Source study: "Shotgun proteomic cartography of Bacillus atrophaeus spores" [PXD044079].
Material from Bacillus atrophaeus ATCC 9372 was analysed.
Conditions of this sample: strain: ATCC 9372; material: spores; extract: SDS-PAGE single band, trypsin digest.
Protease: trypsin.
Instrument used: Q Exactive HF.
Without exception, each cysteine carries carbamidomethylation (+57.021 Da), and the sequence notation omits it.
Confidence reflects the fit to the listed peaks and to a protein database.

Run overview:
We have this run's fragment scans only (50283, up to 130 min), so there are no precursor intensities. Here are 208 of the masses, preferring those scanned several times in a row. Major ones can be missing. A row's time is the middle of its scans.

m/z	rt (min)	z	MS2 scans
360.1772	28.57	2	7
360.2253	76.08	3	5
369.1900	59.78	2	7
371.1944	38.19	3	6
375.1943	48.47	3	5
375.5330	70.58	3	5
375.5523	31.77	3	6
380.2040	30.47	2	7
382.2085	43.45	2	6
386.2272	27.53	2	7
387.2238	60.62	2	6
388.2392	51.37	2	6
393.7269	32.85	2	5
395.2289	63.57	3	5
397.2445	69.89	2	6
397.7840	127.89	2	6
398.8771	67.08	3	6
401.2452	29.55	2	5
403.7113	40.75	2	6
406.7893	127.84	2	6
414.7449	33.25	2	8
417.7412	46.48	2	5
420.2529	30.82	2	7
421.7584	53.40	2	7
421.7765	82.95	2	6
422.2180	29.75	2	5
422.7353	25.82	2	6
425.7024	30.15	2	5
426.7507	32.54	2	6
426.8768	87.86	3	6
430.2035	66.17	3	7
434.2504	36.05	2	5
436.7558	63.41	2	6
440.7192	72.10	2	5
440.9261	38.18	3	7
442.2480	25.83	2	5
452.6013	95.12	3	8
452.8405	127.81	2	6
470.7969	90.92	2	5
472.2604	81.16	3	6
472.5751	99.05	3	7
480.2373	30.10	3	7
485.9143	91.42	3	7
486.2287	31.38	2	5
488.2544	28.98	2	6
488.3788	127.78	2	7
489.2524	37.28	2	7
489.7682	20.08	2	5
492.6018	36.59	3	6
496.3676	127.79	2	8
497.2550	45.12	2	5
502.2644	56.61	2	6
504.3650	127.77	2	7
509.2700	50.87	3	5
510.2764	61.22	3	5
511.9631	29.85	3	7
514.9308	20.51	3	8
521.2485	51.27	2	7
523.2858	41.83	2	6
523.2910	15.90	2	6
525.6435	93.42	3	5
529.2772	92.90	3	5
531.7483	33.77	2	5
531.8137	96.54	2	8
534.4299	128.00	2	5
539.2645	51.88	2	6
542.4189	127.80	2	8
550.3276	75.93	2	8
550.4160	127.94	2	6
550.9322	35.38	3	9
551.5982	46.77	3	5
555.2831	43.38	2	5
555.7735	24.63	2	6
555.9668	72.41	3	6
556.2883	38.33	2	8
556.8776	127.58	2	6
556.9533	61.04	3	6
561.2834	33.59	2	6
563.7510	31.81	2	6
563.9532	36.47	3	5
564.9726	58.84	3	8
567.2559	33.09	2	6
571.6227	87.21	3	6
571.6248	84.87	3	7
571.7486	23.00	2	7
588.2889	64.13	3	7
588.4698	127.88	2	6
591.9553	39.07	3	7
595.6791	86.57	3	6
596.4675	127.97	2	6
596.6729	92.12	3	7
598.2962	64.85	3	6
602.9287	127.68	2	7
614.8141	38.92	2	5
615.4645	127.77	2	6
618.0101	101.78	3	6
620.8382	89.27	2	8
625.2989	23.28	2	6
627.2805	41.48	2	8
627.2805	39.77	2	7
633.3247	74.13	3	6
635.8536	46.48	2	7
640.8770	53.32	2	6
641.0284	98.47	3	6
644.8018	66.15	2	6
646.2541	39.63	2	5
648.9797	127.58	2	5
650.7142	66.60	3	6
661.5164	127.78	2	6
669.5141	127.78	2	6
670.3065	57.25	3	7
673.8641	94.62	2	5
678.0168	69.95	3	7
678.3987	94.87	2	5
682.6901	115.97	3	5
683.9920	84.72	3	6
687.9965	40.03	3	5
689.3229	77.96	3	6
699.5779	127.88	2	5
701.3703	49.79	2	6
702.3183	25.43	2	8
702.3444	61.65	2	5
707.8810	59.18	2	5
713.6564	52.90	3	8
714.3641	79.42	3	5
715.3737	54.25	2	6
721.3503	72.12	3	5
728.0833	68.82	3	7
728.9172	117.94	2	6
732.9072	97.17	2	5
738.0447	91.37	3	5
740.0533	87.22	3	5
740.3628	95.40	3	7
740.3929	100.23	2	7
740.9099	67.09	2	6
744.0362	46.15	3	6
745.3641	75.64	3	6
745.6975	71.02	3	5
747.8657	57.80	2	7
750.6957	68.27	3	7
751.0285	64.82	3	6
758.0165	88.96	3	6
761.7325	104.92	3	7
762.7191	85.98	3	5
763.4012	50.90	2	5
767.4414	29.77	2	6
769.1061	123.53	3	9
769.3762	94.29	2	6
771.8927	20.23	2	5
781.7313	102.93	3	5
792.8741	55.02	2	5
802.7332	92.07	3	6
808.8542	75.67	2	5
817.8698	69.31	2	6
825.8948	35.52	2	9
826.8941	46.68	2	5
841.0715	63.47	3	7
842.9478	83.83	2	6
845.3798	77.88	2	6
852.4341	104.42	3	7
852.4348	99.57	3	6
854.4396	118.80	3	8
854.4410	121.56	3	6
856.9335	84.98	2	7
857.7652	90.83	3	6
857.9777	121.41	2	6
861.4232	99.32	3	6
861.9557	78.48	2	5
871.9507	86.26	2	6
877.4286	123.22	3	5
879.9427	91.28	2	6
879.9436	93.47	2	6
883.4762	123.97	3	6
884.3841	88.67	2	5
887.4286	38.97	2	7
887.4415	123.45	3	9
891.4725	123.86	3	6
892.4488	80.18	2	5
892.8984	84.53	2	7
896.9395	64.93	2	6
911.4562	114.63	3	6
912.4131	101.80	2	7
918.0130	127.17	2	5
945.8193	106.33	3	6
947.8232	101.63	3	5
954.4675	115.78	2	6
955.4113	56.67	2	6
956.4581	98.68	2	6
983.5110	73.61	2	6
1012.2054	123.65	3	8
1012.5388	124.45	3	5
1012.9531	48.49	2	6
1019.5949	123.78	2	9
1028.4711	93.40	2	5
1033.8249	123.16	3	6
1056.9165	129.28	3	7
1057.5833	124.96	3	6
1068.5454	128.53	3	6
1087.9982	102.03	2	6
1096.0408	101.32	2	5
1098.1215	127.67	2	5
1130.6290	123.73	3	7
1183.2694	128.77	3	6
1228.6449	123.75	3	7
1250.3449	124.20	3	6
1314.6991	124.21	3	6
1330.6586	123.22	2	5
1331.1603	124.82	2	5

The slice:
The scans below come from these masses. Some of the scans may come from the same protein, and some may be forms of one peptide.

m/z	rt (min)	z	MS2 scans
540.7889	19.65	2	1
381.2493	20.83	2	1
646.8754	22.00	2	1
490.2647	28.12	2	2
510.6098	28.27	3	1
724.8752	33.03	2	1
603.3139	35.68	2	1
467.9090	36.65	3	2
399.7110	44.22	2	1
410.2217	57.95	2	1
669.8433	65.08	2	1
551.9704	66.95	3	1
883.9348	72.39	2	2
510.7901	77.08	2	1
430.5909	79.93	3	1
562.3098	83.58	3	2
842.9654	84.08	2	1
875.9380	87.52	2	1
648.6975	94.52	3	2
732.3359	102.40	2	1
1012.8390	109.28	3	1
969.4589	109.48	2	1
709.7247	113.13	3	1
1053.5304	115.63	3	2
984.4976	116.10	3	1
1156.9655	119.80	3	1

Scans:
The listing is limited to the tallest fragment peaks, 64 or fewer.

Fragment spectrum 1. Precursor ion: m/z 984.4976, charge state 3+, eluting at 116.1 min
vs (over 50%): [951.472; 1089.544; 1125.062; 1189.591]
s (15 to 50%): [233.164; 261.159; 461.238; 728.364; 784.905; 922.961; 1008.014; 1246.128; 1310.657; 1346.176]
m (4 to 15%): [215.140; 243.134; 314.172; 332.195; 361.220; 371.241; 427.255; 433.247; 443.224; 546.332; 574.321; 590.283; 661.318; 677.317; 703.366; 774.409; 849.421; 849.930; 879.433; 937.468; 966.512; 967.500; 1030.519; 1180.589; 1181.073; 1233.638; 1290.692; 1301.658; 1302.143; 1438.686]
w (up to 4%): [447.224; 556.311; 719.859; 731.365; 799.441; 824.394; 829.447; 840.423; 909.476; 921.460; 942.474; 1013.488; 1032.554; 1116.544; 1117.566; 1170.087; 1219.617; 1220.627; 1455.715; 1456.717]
Peak assignments: 361.220 y3; 1030.519 y9; 1455.715 y13; 728.364 y13(2+); 784.905 y14(2+); 849.421 y15(2+); 922.961 y16(2+); 951.472 y17(2+); 1008.014 y18(2+); 1089.544 y19(2+); 1125.062 y20(2+); 1189.591 y21(2+); 1246.128 y22(2+); 1310.657 y23(2+); 1346.176 y24(2+); 261.159 b2; 332.195 b3; 461.238 b4; 574.321 b5; 703.366 b6; 774.409 b7; 937.468 b8; 942.474 y8-NH3; 1013.488 y9-NH3; 1438.686 y13-NH3; 719.859 y13-NH3(2+); 840.423 y15-H2O(2+); 1116.544 y20-NH3(2+); 1180.589 y21-H2O(2+); 1181.073 y21-NH3(2+); 1301.658 y23-H2O(2+); 1302.143 y23-NH3(2+); 443.224 b4-H2O; 556.311 b5-H2O; 1032.554 b9-H2O; 233.164 a2; 433.247 a4; 546.332 a5; 909.476 a8; 215.140 EI-CO internal; 243.134 EI internal; 314.172 LAE internal; 427.255 LAEI internal; 447.224 IGFE internal; 849.930 y15(2+)+i; 1456.717 y13+i
Ranking:
1. FLAEIEAYIGFEIPQAEAPSREEVSR (near certain)
Protein: ATP-dependent RNA helicase DbpA (dbpA, A0ABN3ZFV8)

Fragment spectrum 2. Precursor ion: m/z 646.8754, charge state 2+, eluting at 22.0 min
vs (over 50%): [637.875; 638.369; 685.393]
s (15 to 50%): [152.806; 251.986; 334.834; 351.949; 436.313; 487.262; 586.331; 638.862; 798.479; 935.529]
Peak assignments: 487.262 y5; 586.331 y6; 685.393 y7; 798.479 y8; 935.529 y9; 637.875 p-H2O(2+); 638.369 p-NH3(2+)
Ranking:
1. QKTHIVVGTPGR (very likely)
Protein: ATP-dependent RNA helicase DbpA (dbpA, A0ABN3ZFV8)

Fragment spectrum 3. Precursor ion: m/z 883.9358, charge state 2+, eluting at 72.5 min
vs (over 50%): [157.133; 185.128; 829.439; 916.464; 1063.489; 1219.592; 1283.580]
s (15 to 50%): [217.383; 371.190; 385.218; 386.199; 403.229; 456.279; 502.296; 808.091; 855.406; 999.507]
Peak assignments: 403.229 y3; 502.296 y4; 829.439 y7; 916.464 y8; 1063.489 y9; 1283.580 y11; 185.128 b2; 371.190 b4; 385.218 y3-H2O; 386.199 y3-NH3; 999.507 y9-CH4SO; 1219.592 y11-CH4SO; 157.133 a2
Ranking:
1. ALEGLGYM[Oxidation]SPTEVQQK (near certain)
Protein: ATP-dependent RNA helicase DbpA (dbpA, A0ABN3ZFV8)

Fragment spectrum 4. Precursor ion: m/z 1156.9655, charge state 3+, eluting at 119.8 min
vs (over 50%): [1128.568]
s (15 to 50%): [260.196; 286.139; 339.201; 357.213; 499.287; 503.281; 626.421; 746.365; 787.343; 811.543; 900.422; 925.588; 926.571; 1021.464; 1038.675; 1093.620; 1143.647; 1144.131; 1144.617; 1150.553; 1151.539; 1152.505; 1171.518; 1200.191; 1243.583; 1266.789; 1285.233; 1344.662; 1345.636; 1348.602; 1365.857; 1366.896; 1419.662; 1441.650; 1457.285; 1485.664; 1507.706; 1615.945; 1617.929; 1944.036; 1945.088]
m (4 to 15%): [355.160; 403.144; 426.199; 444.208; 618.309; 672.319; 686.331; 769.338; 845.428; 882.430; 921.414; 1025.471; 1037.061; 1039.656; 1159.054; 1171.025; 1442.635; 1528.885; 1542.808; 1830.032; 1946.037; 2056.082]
Peak assignments: 260.196 y2; 626.421 y6; 811.543 y8; 925.588 y9; 1038.675 y10; 1266.789 y12; 1365.857 y13; 1528.885 y14; 1615.945 y15; 1143.647 y21(2+); 1200.191 y22(2+); 1285.233 y24(2+); 286.139 b3; 672.319 b7; 787.343 b8; 900.422 b9; 769.338 b8-H2O; 882.430 b9-H2O; 403.144 TADD internal
Ranking:
1. IDGVTADDIGIITIQDNVSYVDILNGKGPLVLK (very likely)
Protein: ATP-dependent RNA helicase DbpA (dbpA, A0ABN3ZFV8)

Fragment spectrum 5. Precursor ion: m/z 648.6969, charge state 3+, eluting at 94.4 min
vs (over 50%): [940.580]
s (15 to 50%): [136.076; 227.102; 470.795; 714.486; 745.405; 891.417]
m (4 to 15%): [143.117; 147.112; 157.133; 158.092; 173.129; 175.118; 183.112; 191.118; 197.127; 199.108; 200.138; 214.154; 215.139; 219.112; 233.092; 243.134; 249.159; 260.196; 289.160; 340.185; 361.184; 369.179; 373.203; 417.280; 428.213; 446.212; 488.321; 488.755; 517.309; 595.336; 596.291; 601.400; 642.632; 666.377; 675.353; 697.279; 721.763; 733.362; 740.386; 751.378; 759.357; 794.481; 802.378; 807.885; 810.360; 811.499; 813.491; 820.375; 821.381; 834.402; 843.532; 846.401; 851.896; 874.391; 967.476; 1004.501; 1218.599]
Peak assignments: 147.112 y1; 417.280 y4; 488.321 y5; 601.400 y6; 714.486 y7; 843.532 y8; 940.580 y9; 470.795 y9(2+); 820.375 b7; 891.417 b8; 446.212 b8(2+); 1004.501 b9; 802.378 b7-H2O; 874.391 b8-NH3; 199.108 PE-CO internal; 200.138 AK internal; 215.139 IE-CO internal; 227.102 PE internal; 243.134 IE internal; 340.185 LPE internal; 428.213 IENA internal; 136.076 Y immonium
Ranking:
1. YDGKIENALPEILAAAKK (near certain)
Protein: Acetyltransferase (BATR1942_08570, A0ABN3ZB31)

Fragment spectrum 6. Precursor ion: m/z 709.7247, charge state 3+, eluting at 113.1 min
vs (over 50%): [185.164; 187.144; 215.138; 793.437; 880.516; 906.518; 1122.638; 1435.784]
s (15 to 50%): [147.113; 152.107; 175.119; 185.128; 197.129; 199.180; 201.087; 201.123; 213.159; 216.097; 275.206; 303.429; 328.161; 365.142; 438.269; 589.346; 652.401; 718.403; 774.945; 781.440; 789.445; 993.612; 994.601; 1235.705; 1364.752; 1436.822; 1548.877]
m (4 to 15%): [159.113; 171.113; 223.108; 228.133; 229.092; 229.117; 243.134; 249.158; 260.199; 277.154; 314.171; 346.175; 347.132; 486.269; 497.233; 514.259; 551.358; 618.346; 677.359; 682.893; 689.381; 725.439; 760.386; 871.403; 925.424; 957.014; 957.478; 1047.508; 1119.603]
Peak assignments: 147.113 y1; 275.206 y2; 438.269 y3; 551.358 y4; 652.401 y5; 781.440 y6; 880.516 y7; 993.612 y8; 1122.638 y9; 1235.705 y10; 1364.752 y11; 682.893 y11(2+); 1435.784 y12; 718.403 y12(2+); 1548.877 y13; 774.945 y13(2+); 957.014 y16(2+); 215.138 b2; 197.129 b2-H2O; 187.144 a2; 185.128 LA internal; 185.164 IV-CO internal; 201.087 AE internal; 201.123 VE-CO internal; 213.159 IV internal; 216.097 TN internal; 229.117 VE internal; 243.134 EL internal; 249.158 YL-CO internal; 277.154 YL internal; 314.171 LAE internal; 347.132 NSY-H2O internal; 365.142 NSY internal
Ranking:
1. LTNSYLAELEIVETLYKK (near certain)
Protein: Acetyltransferase (BATR1942_08570, A0ABN3ZB31)
Probably mixed in: SVNNVLGFPGIFR, charge 2, m/z 710.39; its peaks: 175.119 y1; 514.259 b5; 589.346 y5; 793.437 y7; 906.518 y8

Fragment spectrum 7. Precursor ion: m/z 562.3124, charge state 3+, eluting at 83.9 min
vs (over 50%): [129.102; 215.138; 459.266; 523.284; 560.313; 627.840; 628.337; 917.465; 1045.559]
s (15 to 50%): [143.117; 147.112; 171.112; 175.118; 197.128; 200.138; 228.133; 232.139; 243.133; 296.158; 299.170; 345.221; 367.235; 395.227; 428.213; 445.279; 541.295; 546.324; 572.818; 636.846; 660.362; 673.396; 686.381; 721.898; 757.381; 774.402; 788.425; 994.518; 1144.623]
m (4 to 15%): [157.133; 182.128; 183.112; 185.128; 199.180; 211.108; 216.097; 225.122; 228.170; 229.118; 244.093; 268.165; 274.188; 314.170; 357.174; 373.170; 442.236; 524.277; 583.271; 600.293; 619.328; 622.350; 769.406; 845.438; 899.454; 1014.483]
Peak assignments: 175.118 y1; 232.139 y2; 345.221 y3; 459.266 y4; 560.313 y5; 673.396 y6; 788.425 y7; 917.465 y8; 1045.559 y9; 523.284 y9(2+); 1144.623 y10; 572.818 y10(2+); 636.846 y11(2+); 686.381 y12(2+); 721.898 y13(2+); 243.133 b2; 314.170 b3; 541.295 b5; 442.236 y4-NH3; 899.454 y8-H2O; 627.840 y11-H2O(2+); 628.337 y11-NH3(2+); 225.122 b2-H2O; 296.158 b3-H2O; 395.227 b4-H2O; 622.350 b6-H2O; 994.518 b9-H2O; 215.138 a2; 143.117 AV-CO internal; 171.112 AV internal; 200.138 VQ-CO internal; 216.097 TN internal; 228.133 VQ internal; 228.170 VK internal; 229.118 DI internal; 373.170 KED internal
Ranking:
1. ELAVQVKEDITNIGR (near certain)
Protein: ATP-dependent RNA helicase DbpA (dbpA, A0ABN3ZFV8)
Probably mixed in: LANEILDAANNTGAAVK, charge 3, m/z 562.30; its peaks: 147.112 y1; 185.128 b2; 299.170 b3; 428.213 b4; 546.324 y6; 660.362 y7; 769.406 b7; 774.402 y8; 845.438 y9

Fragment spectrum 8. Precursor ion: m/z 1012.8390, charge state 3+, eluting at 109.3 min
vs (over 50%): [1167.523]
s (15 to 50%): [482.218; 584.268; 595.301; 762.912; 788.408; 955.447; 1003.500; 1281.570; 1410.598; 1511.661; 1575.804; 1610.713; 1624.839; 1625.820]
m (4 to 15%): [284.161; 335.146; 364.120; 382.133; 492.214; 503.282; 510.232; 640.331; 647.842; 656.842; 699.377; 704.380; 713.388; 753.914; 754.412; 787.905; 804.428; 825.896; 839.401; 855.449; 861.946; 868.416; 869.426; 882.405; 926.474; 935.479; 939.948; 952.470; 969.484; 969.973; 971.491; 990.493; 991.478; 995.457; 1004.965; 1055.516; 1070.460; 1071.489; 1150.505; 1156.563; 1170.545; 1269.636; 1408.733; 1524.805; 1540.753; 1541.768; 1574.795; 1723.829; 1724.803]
Peak assignments: 335.146 y2; 482.218 y3; 595.301 y4; 868.416 y6; 955.447 y7; 1070.460 y8; 1167.523 y9; 584.268 y9(2+); 1281.570 y10; 1410.598 y11; 1511.661 y12; 1610.713 y13; 1723.829 y14; 969.484 y24(3+); 382.133 b3; 510.232 b4; 656.842 b11(2+); 713.388 b12(2+); 762.912 b13(2+); 1150.505 y9-NH3; 364.120 b3-H2O; 492.214 b4-H2O; 839.401 b7-H2O; 952.470 b8-H2O; 647.842 b11-H2O(2+); 1408.733 b12-NH3; 704.380 b12-H2O(2+); 753.914 b13-H2O(2+); 754.412 b13-NH3(2+); 804.428 b14-H2O(2+); 926.474 b16-NH3(2+); 869.426 y6+i
Ranking:
1. EDHKFSLLKDVLVTENPDSCIIFCR as its M+1 isotope (near certain)
Protein: ATP-dependent RNA helicase DbpA (dbpA, A0ABN3ZFV8)

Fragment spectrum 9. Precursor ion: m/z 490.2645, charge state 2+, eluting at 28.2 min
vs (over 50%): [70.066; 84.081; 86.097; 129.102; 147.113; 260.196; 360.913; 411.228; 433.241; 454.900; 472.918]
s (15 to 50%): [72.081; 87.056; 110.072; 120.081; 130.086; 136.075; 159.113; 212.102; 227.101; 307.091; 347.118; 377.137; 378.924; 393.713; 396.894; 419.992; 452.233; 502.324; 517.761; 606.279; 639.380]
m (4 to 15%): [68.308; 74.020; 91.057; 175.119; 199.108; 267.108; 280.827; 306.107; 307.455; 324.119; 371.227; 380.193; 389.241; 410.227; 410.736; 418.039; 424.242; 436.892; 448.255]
Peak assignments: 147.113 y1; 260.196 y2; 389.241 y3; 502.324 y4; 639.380 y5; 433.241 y7(2+); 212.102 b2; 129.102 y1-H2O; 130.086 y1-NH3; 371.227 y3-H2O; 424.242 y7-H2O(2+); 324.119 b3-NH3; 87.056 a1; 380.193 EHI internal; 70.066 P immonium; 84.081 K-NH3 immonium; 86.097 L/I immonium; 110.072 H immonium
Ranking:
1. NPEHIEIK (near certain)
Protein: ATP-dependent RNA helicase DbpA (dbpA, A0ABN3ZFV8)

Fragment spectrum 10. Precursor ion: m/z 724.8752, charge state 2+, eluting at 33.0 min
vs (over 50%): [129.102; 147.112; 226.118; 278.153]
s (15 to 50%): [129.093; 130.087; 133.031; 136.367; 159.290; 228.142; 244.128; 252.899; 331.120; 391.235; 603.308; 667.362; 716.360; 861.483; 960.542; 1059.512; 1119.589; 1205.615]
Peak assignments: 147.112 y1; 278.153 y2; 391.235 y3; 861.483 y7; 1205.615 y10; 603.308 y10(2+); 667.362 y11(2+); 244.128 b2; 129.102 y1-H2O; 130.087 y1-NH3; 226.118 b2-H2O; 716.360 p-NH3(2+)
Ranking:
1. DKSEQLNKDIMK (near certain)
Protein: ATP-dependent RNA helicase DbpA (dbpA, A0ABN3ZFV8)

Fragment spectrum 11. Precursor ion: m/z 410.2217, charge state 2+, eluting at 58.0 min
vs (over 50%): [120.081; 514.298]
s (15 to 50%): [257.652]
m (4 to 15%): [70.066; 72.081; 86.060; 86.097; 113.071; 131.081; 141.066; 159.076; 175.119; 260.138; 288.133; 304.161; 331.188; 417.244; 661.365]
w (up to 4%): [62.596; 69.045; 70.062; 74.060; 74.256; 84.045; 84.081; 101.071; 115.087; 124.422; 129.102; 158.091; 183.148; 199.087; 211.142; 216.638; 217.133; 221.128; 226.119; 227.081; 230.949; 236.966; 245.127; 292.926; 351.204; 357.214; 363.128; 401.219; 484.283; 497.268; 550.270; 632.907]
Peak assignments: 175.119 y1; 304.161 y2; 417.244 y3; 514.298 y4; 257.652 y4(2+); 661.365 y5; 331.188 y5(2+); 159.076 b2; 158.091 y1-NH3; 497.268 y4-NH3; 141.066 b2-H2O; 288.133 b3-H2O; 131.081 a2; 401.219 p-H2O(2+); 183.148 PL-CO internal; 211.142 PL internal; 217.133 FP-CO internal; 245.127 FP internal; 70.066 P immonium; 74.060 T immonium; 84.045 E-H2O immonium; 86.097 L/I immonium; 120.081 F immonium
Ranking:
1. GTFPLER (near certain)
Protein: ATP-dependent RNA helicase DbpA (dbpA, A0ABN3ZFV8)

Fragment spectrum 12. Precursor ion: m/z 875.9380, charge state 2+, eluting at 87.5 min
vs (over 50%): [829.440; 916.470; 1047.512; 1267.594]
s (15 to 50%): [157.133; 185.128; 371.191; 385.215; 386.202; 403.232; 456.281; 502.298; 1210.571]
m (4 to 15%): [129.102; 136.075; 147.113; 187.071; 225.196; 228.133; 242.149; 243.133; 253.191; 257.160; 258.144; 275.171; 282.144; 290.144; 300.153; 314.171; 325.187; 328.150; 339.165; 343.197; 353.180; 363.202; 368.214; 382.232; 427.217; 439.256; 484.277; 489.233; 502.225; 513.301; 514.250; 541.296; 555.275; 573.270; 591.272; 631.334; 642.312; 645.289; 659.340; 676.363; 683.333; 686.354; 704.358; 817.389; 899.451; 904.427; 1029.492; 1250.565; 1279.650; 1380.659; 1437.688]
Relative to scan 3, this peptide measures about 16.00 Da lighter. The peaks in common include that scan's b2, b4, y3, y4, y7 and y8. Shifted by that mass: scan 3's y9 to 1047.512, y11 to 1267.594.
Peak assignments: 147.113 y1; 275.171 y2; 403.232 y3; 502.298 y4; 631.334 y5; 829.440 y7; 916.470 y8; 1047.512 y9; 1210.571 y10; 1267.594 y11; 1437.688 y13; 185.128 b2; 314.171 b3; 371.191 b4; 484.277 b5; 541.296 b6; 704.358 b7; 129.102 y1-H2O; 257.160 y2-H2O; 258.144 y2-NH3; 386.202 y3-NH3; 899.451 y8-NH3; 1029.492 y9-H2O; 1250.565 y11-NH3; 353.180 b4-H2O; 686.354 b7-H2O; 817.389 b8-H2O; 904.427 b9-H2O; 157.133 a2; 343.197 a4; 456.281 a5; 513.301 a6; 676.363 a7; 187.071 EG internal; 228.133 VQ internal; 243.133 LE internal; 282.144 LEG-H2O internal; 300.153 LEG internal; 328.150 PTE internal; 427.217 PTEV internal; 555.275 PTEVQ internal; 683.333 PTEVQQ internal; 136.075 Y immonium
Ranking:
1. ALEGLGYMSPTEVQQK (near certain)
Protein: ATP-dependent RNA helicase DbpA (dbpA, A0ABN3ZFV8)

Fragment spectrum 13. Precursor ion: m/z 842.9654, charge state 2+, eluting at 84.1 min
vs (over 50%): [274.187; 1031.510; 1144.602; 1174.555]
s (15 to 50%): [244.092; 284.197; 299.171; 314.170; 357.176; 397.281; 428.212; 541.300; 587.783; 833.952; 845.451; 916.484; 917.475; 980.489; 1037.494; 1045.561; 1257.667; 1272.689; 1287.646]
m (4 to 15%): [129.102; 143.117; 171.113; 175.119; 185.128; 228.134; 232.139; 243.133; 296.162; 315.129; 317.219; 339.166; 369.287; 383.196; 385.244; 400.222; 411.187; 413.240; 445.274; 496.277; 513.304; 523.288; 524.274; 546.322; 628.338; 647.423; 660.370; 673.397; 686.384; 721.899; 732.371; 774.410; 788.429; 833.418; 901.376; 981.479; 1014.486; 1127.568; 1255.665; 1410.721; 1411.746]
The same neutral mass as scan 7, at another charge and at about the same time. The peaks in common include that scan's y2, y6, y7, y8, y9, y9(2+), y12(2+) and y13(2+).
Peak assignments: 175.119 y1; 232.139 y2; 673.397 y6; 788.429 y7; 917.475 y8; 1045.561 y9; 523.288 y9(2+); 1272.689 y11; 686.384 y12(2+); 721.899 y13(2+); 243.133 b2; 314.170 b3; 413.240 b4; 541.300 b5; 1255.665 y11-NH3; 628.338 y11-NH3(2+); 296.162 b3-H2O; 524.274 b5-NH3; 385.244 a4; 513.304 a5; 833.952 p-H2O(2+); 284.197 LAV internal
Ranking:
1. ELAVQVKEDITNIGR (near certain)
Protein: ATP-dependent RNA helicase DbpA (dbpA, A0ABN3ZFV8)
Probably mixed in: LANEILDAANNTGAAVK, charge 2, m/z 842.95; its peaks: 185.128 b2; 299.171 b3; 317.219 y3; 428.212 b4; 445.274 y5; 546.322 y6; 660.370 y7; 774.410 y8; 845.451 y9; 916.484 y10; 1031.510 y11; 1144.602 y12

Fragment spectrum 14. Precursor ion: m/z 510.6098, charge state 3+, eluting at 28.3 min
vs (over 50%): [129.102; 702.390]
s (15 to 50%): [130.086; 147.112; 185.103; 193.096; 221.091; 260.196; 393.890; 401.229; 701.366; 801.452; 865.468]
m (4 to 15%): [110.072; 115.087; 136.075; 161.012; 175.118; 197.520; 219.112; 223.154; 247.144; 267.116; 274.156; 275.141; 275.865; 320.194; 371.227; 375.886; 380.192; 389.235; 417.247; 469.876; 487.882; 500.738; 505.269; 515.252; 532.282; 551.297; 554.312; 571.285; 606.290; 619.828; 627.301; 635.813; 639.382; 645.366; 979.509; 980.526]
Against scan 9, this peptide measures about 550.29 Da heavier. Shared peaks include scan 9's y1, y2, y3 and y5.
Peak assignments: 147.112 y1; 260.196 y2; 389.235 y3; 639.382 y5; 320.194 y5(2+); 865.468 y7; 979.509 y8; 554.312 y9(2+); 619.828 y10(2+); 701.366 y11(2+); 551.297 b4; 571.285 b9(2+); 635.813 b10(2+); 129.102 y1-H2O; 130.086 y1-NH3; 371.227 y3-H2O; 274.156 b2-H2O; 275.141 b2-NH3; 627.301 b10-NH3(2+); 380.192 EHI internal; 110.072 H immonium; 136.075 Y immonium
Ranking:
1. KYMKNPEHIEIK (near certain)
Protein: ATP-dependent RNA helicase DbpA (dbpA, A0ABN3ZFV8)

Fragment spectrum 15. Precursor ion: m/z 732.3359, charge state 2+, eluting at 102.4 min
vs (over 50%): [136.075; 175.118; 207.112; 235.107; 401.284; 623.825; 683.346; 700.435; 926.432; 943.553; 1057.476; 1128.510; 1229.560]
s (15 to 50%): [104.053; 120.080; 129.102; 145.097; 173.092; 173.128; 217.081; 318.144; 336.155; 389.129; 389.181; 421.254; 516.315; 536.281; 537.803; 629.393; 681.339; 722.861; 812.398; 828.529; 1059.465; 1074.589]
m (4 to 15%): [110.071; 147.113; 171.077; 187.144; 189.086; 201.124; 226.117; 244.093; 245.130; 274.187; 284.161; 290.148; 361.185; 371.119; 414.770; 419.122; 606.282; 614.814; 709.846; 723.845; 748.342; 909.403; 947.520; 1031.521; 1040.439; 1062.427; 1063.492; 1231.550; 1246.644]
Peak assignments: 175.118 y1; 274.187 y2; 421.254 y3; 536.281 y4; 683.346 y5; 812.398 y6; 926.432 y7; 1057.476 y8; 1128.510 y9; 1229.560 y10; 235.107 b2; 336.155 b3; 909.403 y7-NH3; 1040.439 y8-NH3; 606.282 y10-H2O(2+); 318.144 b3-H2O; 389.181 b4-H2O; 207.112 a2; 145.097 TA-CO internal; 173.092 TA internal; 244.093 NE internal; 104.053 M immonium; 120.080 F immonium; 136.075 Y immonium
Ranking:
1. AYTAMNEFDFVR (near certain)
Protein: Hydrolase (BATR1942_05040, A0ABN3ZAX2)

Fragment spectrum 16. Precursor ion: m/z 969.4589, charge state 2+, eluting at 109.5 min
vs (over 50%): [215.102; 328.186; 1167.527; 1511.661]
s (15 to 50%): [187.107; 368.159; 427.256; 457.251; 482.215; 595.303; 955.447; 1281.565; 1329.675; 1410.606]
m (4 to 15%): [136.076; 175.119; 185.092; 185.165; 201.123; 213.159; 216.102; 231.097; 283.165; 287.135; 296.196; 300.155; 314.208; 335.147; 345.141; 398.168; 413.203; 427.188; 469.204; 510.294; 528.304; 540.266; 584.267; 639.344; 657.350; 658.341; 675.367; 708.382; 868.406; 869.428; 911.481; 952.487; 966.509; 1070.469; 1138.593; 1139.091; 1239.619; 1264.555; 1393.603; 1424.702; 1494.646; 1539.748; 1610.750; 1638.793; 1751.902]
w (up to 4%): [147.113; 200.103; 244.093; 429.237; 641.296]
Peak assignments: 175.119 y1; 335.147 y2; 482.215 y3; 595.303 y4; 708.382 y5; 868.406 y6; 955.447 y7; 1070.469 y8; 1167.527 y9; 584.267 y9(2+); 1281.565 y10; 641.296 y10(2+); 1410.606 y11; 1511.661 y12; 1610.750 y13; 215.102 b2; 328.186 b3; 427.256 b4; 528.304 b5; 657.350 b6; 1264.555 y10-NH3; 1393.603 y11-NH3; 1494.646 y12-NH3; 510.294 b5-H2O; 639.344 b6-H2O; 187.107 a2; 185.165 VL-CO internal; 201.123 VT internal; 213.159 VL internal; 231.097 TE internal; 244.093 EN internal; 296.196 LVT-H2O internal; 314.208 LVT internal; 345.141 TEN internal
Ranking:
1. DVLVTENPDSCIIFCR (near certain)
Protein: ATP-dependent RNA helicase DbpA (dbpA, A0ABN3ZFV8)

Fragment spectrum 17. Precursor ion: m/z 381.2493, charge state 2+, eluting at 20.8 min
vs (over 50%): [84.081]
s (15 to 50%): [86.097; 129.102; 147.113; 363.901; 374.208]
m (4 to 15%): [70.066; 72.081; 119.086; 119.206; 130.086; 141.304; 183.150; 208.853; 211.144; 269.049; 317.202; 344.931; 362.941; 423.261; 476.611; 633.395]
Peak assignments: 147.113 y1; 633.395 y6; 317.202 y6(2+); 129.102 y1-H2O; 130.086 y1-NH3; 72.081 V immonium; 84.081 K-NH3 immonium
Ranking:
1. KTTVKGK (toss-up)
Protein: ATP-dependent RNA helicase DbpA (dbpA, A0ABN3ZFV8), if the peptide is right

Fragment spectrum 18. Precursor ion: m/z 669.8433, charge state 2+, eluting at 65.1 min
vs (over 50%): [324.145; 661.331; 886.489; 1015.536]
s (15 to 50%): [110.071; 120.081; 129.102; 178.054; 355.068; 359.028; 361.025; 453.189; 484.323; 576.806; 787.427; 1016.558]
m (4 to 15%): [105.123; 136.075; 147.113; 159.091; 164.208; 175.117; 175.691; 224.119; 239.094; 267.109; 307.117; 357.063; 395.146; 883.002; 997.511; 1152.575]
Peak assignments: 175.117 y1; 484.323 y4; 787.427 y7; 886.489 y8; 1015.536 y9; 576.806 y10(2+); 324.145 b2; 453.189 b3; 661.331 p-NH3(2+); 267.109 HE internal; 110.071 H immonium; 159.091 W immonium
Ranking:
1. WHEVSTDVLPR (near certain)
Protein: Hydrolase (BATR1942_05040, A0ABN3ZAX2)

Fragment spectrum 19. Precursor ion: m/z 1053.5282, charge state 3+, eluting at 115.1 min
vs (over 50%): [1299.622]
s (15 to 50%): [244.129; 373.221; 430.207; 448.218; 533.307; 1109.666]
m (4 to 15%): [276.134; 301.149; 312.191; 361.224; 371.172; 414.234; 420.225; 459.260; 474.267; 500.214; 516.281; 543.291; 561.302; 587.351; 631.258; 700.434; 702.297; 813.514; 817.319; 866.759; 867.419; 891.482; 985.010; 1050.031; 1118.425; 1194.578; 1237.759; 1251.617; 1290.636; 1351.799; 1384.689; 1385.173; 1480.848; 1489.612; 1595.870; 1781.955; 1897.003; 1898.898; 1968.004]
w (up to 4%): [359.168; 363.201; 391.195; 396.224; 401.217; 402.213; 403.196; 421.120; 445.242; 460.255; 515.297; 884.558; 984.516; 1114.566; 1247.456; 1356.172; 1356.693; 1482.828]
Peak assignments: 373.221 y3; 474.267 y4; 587.351 y5; 700.434 y6; 813.514 y7; 884.558 y8; 1109.666 y10; 1237.759 y11; 1351.799 y12; 1480.848 y13; 1595.870 y14; 1781.955 y15; 891.482 y15(2+); 1897.003 y16; 1968.004 y17; 984.516 y17(2+); 1050.031 y18(2+); 1114.566 y19(2+); 1194.578 y20(2+); 1299.622 y22(2+); 1356.172 y23(2+); 1384.689 y24(2+); 244.129 b3; 391.195 b4; 448.218 b5; 561.302 b6; 1290.636 y22-H2O(2+); 430.207 b5-H2O; 543.291 b6-H2O; 1385.173 b25-NH3(2+); 363.201 a4; 420.225 a5; 533.307 a6; 276.134 AFG internal; 312.191 LTP internal; 371.172 PIC internal; 421.120 CEM internal; 500.214 PICE internal; 631.258 PICEM internal; 702.297 PICEMA internal; 985.010 y17(2+)+i
Ranking:
1. TAAFGIPICEMADWDENKPQALILTPTR (near certain)
Protein: ATP-dependent RNA helicase DbpA (dbpA, A0ABN3ZFV8)

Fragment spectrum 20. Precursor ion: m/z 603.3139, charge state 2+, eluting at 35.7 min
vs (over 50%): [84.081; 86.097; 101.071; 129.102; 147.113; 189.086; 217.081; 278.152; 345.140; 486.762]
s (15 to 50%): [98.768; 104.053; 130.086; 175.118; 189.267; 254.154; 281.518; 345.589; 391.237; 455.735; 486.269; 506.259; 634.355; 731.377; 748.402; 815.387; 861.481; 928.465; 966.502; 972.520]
Against scan 10, the neutral mass is about 243.12 Da lighter. Shared peaks include scan 10's y1, y2, y3 and y7.
Peak assignments: 147.113 y1; 278.152 y2; 391.237 y3; 506.259 y4; 634.355 y5; 748.402 y6; 861.481 y7; 217.081 b2; 345.140 b3; 815.387 b7; 928.465 b8; 129.102 y1-H2O; 130.086 y1-NH3; 731.377 y6-NH3; 972.520 y8-NH3; 486.269 y8-H2O(2+); 486.762 y8-NH3(2+); 455.735 b8-H2O(2+); 189.086 a2; 84.081 K-NH3 immonium; 86.097 L/I immonium; 101.071 Q immonium; 104.053 M immonium
Ranking:
1. SEQLNKDIMK (near certain)
Protein: ATP-dependent RNA helicase DbpA (dbpA, A0ABN3ZFV8)

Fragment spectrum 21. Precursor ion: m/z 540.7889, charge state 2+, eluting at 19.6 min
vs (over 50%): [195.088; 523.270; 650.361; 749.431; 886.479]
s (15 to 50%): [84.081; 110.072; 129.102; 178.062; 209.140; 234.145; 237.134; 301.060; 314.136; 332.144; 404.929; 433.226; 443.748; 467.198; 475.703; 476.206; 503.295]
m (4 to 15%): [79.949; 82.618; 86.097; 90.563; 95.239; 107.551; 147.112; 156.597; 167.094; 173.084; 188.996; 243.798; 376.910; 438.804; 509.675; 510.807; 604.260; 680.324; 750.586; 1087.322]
Peak assignments: 503.295 y5; 650.361 y6; 749.431 y7; 886.479 y8; 443.748 y8(2+); 195.088 b2; 332.144 b3; 314.136 b3-H2O; 167.094 a2; 209.140 HV-CO internal; 237.134 HV internal; 86.097 L/I immonium; 110.072 H immonium
Ranking:
1. GHHVFIASGR (very likely)
Protein: Hydrolase (BATR1942_05040, A0ABN3ZAX2)

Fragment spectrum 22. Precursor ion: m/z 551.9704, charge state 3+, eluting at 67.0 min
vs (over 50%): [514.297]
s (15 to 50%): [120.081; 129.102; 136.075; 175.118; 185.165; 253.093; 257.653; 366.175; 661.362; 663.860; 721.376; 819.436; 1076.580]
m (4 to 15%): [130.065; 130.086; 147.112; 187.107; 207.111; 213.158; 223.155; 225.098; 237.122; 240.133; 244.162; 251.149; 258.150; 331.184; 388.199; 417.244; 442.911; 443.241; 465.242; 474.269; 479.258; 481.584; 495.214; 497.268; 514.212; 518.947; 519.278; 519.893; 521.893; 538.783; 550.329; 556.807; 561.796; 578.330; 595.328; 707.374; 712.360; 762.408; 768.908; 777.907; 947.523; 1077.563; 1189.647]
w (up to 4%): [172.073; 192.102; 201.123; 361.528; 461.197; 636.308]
Against scan 11, this peptide measures about 834.46 Da heavier. The peaks in common include scan 11's y1, y3, y4, y4(2+), y5 and y5(2+).
Peak assignments: 175.118 y1; 417.244 y3; 514.297 y4; 257.653 y4(2+); 661.362 y5; 331.184 y5(2+); 762.408 y6; 819.436 y7; 947.523 y8; 474.269 y8(2+); 1076.580 y9; 538.783 y9(2+); 1189.647 y10; 595.328 y10(2+); 663.860 y11(2+); 442.911 y11(3+); 721.376 y12(2+); 777.907 y13(2+); 518.947 y13(3+); 213.158 b2; 465.242 b4; 578.330 b5; 707.374 b6; 497.268 b9(2+); 712.360 y12-H2O(2+); 768.908 y13-H2O(2+); 561.796 b10-H2O(2+); 185.165 a2; 550.329 a5; 223.155 HI-CO internal; 225.098 DH-CO internal; 251.149 HI internal; 253.093 DH internal; 366.175 LDH internal; 479.258 LDHI internal; 495.214 DHIE internal; 120.081 F immonium; 443.241 y11(3+)+i
Ranking:
1. VLDHIEKGTFPLER (near certain)
Protein: ATP-dependent RNA helicase DbpA (dbpA, A0ABN3ZFV8)

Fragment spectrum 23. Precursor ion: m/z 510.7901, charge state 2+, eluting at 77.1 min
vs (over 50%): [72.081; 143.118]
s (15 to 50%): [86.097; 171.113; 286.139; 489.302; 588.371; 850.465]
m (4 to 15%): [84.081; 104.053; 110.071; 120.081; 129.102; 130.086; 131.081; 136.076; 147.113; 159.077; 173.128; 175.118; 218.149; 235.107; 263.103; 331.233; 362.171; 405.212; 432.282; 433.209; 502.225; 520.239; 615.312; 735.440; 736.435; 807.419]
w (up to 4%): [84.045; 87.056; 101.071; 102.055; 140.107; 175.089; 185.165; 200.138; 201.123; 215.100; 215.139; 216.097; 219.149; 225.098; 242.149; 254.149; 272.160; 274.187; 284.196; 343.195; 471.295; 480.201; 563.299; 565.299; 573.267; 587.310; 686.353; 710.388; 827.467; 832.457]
Peak assignments: 147.113 y1; 218.149 y2; 331.233 y3; 432.282 y4; 489.302 y5; 588.371 y6; 735.440 y7; 850.465 y8; 171.113 b2; 286.139 b3; 433.209 b4; 129.102 y1-H2O; 130.086 y1-NH3; 200.138 y2-H2O; 201.123 y2-NH3; 471.295 y5-H2O; 832.457 y8-H2O; 143.118 a2; 405.212 a4; 131.081 GT-CO internal; 159.077 GT internal; 215.100 VD internal; 215.139 TI internal; 235.107 DF-CO internal; 254.149 GTI-H2O internal; 263.103 DF internal; 272.160 GTI internal; 343.195 GTIA internal; 362.171 VDF internal; 72.081 V immonium; 84.081 K-NH3 immonium; 86.097 L/I immonium; 120.081 F immonium
Ranking:
1. AVDFVGTIAK (near certain)
Protein: ATP-dependent RNA helicase DbpA (dbpA, A0ABN3ZFV8)

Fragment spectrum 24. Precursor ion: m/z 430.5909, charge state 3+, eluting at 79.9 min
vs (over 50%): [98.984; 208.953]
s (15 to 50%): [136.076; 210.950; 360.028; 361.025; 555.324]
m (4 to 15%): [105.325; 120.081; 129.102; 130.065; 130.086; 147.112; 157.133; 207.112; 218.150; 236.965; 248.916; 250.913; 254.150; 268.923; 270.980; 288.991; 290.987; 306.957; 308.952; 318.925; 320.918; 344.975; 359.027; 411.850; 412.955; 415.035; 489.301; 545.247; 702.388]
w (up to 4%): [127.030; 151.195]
Relative to scan 23, this peptide measures about 269.19 Da heavier. Recurring here: scan 23's y1, y2 and y5. Moved by the same mass: scan 23's b3 to 555.324 (b5 here), b4 to 702.388 (b6 here).
Peak assignments: 147.112 y1; 218.150 y2; 489.301 y5; 555.324 b5; 702.388 b6; 129.102 y1-H2O; 130.086 y1-NH3; 120.081 F immonium
Ranking:
1. IRAVDFVGTIAK (very likely)
Protein: ATP-dependent RNA helicase DbpA (dbpA, A0ABN3ZFV8)

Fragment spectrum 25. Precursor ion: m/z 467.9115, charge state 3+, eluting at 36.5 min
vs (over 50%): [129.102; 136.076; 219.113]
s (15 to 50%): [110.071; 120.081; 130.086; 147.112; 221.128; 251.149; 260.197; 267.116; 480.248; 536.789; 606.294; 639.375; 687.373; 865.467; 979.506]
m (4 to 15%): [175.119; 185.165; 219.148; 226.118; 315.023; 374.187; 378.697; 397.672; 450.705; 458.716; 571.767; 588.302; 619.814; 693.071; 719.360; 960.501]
Relative to scan 14, the neutral mass is about 128.09 Da lighter. Recurring here: scan 14's y1, y2, y5, y7 and y8. Shifted by that mass, divided by the ion's charge: scan 14's b10(2+) to 571.767 (b9(2+) here).
Peak assignments: 147.112 y1; 260.197 y2; 639.375 y5; 865.467 y7; 979.506 y8; 450.705 b7(2+); 571.767 b9(2+); 129.102 y1-H2O; 130.086 y1-NH3; 267.116 a2; 251.149 HI internal; 374.187 MKN internal; 110.071 H immonium; 136.076 Y immonium
Ranking:
1. YMKNPEHIEIK (near certain)
Protein: ATP-dependent RNA helicase DbpA (dbpA, A0ABN3ZFV8)

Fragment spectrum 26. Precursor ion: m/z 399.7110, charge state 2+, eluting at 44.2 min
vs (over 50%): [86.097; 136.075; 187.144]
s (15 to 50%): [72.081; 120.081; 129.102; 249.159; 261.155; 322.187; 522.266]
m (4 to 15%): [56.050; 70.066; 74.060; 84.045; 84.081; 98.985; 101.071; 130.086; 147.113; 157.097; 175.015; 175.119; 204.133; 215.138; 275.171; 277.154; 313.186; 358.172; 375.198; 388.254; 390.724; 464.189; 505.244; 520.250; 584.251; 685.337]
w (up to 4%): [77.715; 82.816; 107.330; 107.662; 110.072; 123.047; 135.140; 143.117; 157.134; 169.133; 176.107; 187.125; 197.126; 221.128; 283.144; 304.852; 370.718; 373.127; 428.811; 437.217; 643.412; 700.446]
Peak assignments: 147.113 y1; 204.133 y2; 261.155 y3; 375.198 y4; 522.266 y5; 277.154 b2; 129.102 y1-H2O; 130.086 y1-NH3; 358.172 y4-NH3; 505.244 y5-NH3; 520.250 b4-H2O; 249.159 a2; 84.081 K-NH3 immonium; 86.097 L/I immonium; 120.081 F immonium; 136.075 Y immonium
Ranking:
1. LYFNGGK (near certain)
Protein: ATP-dependent RNA helicase DbpA (dbpA, A0ABN3ZFV8)

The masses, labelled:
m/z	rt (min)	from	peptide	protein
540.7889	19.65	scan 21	GHHVFIASGR	Hydrolase (A0ABN3ZAX2)
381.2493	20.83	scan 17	KTTVKGK (only a guess)	dbpA, if the peptide is right
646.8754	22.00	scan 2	QKTHIVVGTPGR	dbpA
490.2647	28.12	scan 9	NPEHIEIK	dbpA
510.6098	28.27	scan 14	KYMKNPEHIEIK	dbpA
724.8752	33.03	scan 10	DKSEQLNKDIMK	dbpA
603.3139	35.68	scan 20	SEQLNKDIMK	dbpA
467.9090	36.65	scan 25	YMKNPEHIEIK	dbpA
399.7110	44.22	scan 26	LYFNGGK	dbpA
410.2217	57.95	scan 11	GTFPLER	dbpA
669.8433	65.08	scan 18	WHEVSTDVLPR	Hydrolase (A0ABN3ZAX2)
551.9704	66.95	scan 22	VLDHIEKGTFPLER	dbpA
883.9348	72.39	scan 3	ALEGLGYM[Oxidation]SPTEVQQK	dbpA
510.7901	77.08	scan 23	AVDFVGTIAK	dbpA
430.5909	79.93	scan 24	IRAVDFVGTIAK	dbpA
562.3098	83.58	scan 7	ELAVQVKEDITNIGR	dbpA
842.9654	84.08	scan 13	ELAVQVKEDITNIGR	dbpA
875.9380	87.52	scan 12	ALEGLGYMSPTEVQQK	dbpA
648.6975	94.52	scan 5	YDGKIENALPEILAAAKK	Acetyltransferase (A0ABN3ZB31)
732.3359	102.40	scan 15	AYTAMNEFDFVR	Hydrolase (A0ABN3ZAX2)
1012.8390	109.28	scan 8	EDHKFSLLKDVLVTENPDSCIIFCR as its M+1 isotope	dbpA
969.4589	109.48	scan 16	DVLVTENPDSCIIFCR	dbpA
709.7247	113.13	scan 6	LTNSYLAELEIVETLYKK	Acetyltransferase (A0ABN3ZB31)
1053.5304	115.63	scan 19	TAAFGIPICEMADWDENKPQALILTPTR	dbpA
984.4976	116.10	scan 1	FLAEIEAYIGFEIPQAEAPSREEVSR	dbpA
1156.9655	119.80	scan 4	IDGVTADDIGIITIQDNVSYVDILNGKGPLVLK	dbpA

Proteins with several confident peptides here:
- Scans 1, 2, 3, 4, 7, 8, 9, 10, 11, 12, 13, 14, 16, 19, 20, 22, 23, 24, 25 and 26: 18 peptides of ATP-dependent RNA helicase DbpA (dbpA, A0ABN3ZFV8). These scans cover residues 18-33, 55-97, 121-146, 197-208, 226-250, 353-378, 396-414 and 418-462 of its 481 residues. Scan 17 may belong here too.
- Scans 5 and 6: 2 peptides of Acetyltransferase (BATR1942_08570, A0ABN3ZB31). These scans cover residues 28-45 and 96-113 of its 275 residues.
- Scans 15, 18 and 21: 3 peptides of Hydrolase (BATR1942_05040, A0ABN3ZAX2). These scans cover residues 36-45 and 157-179 of its 257 residues.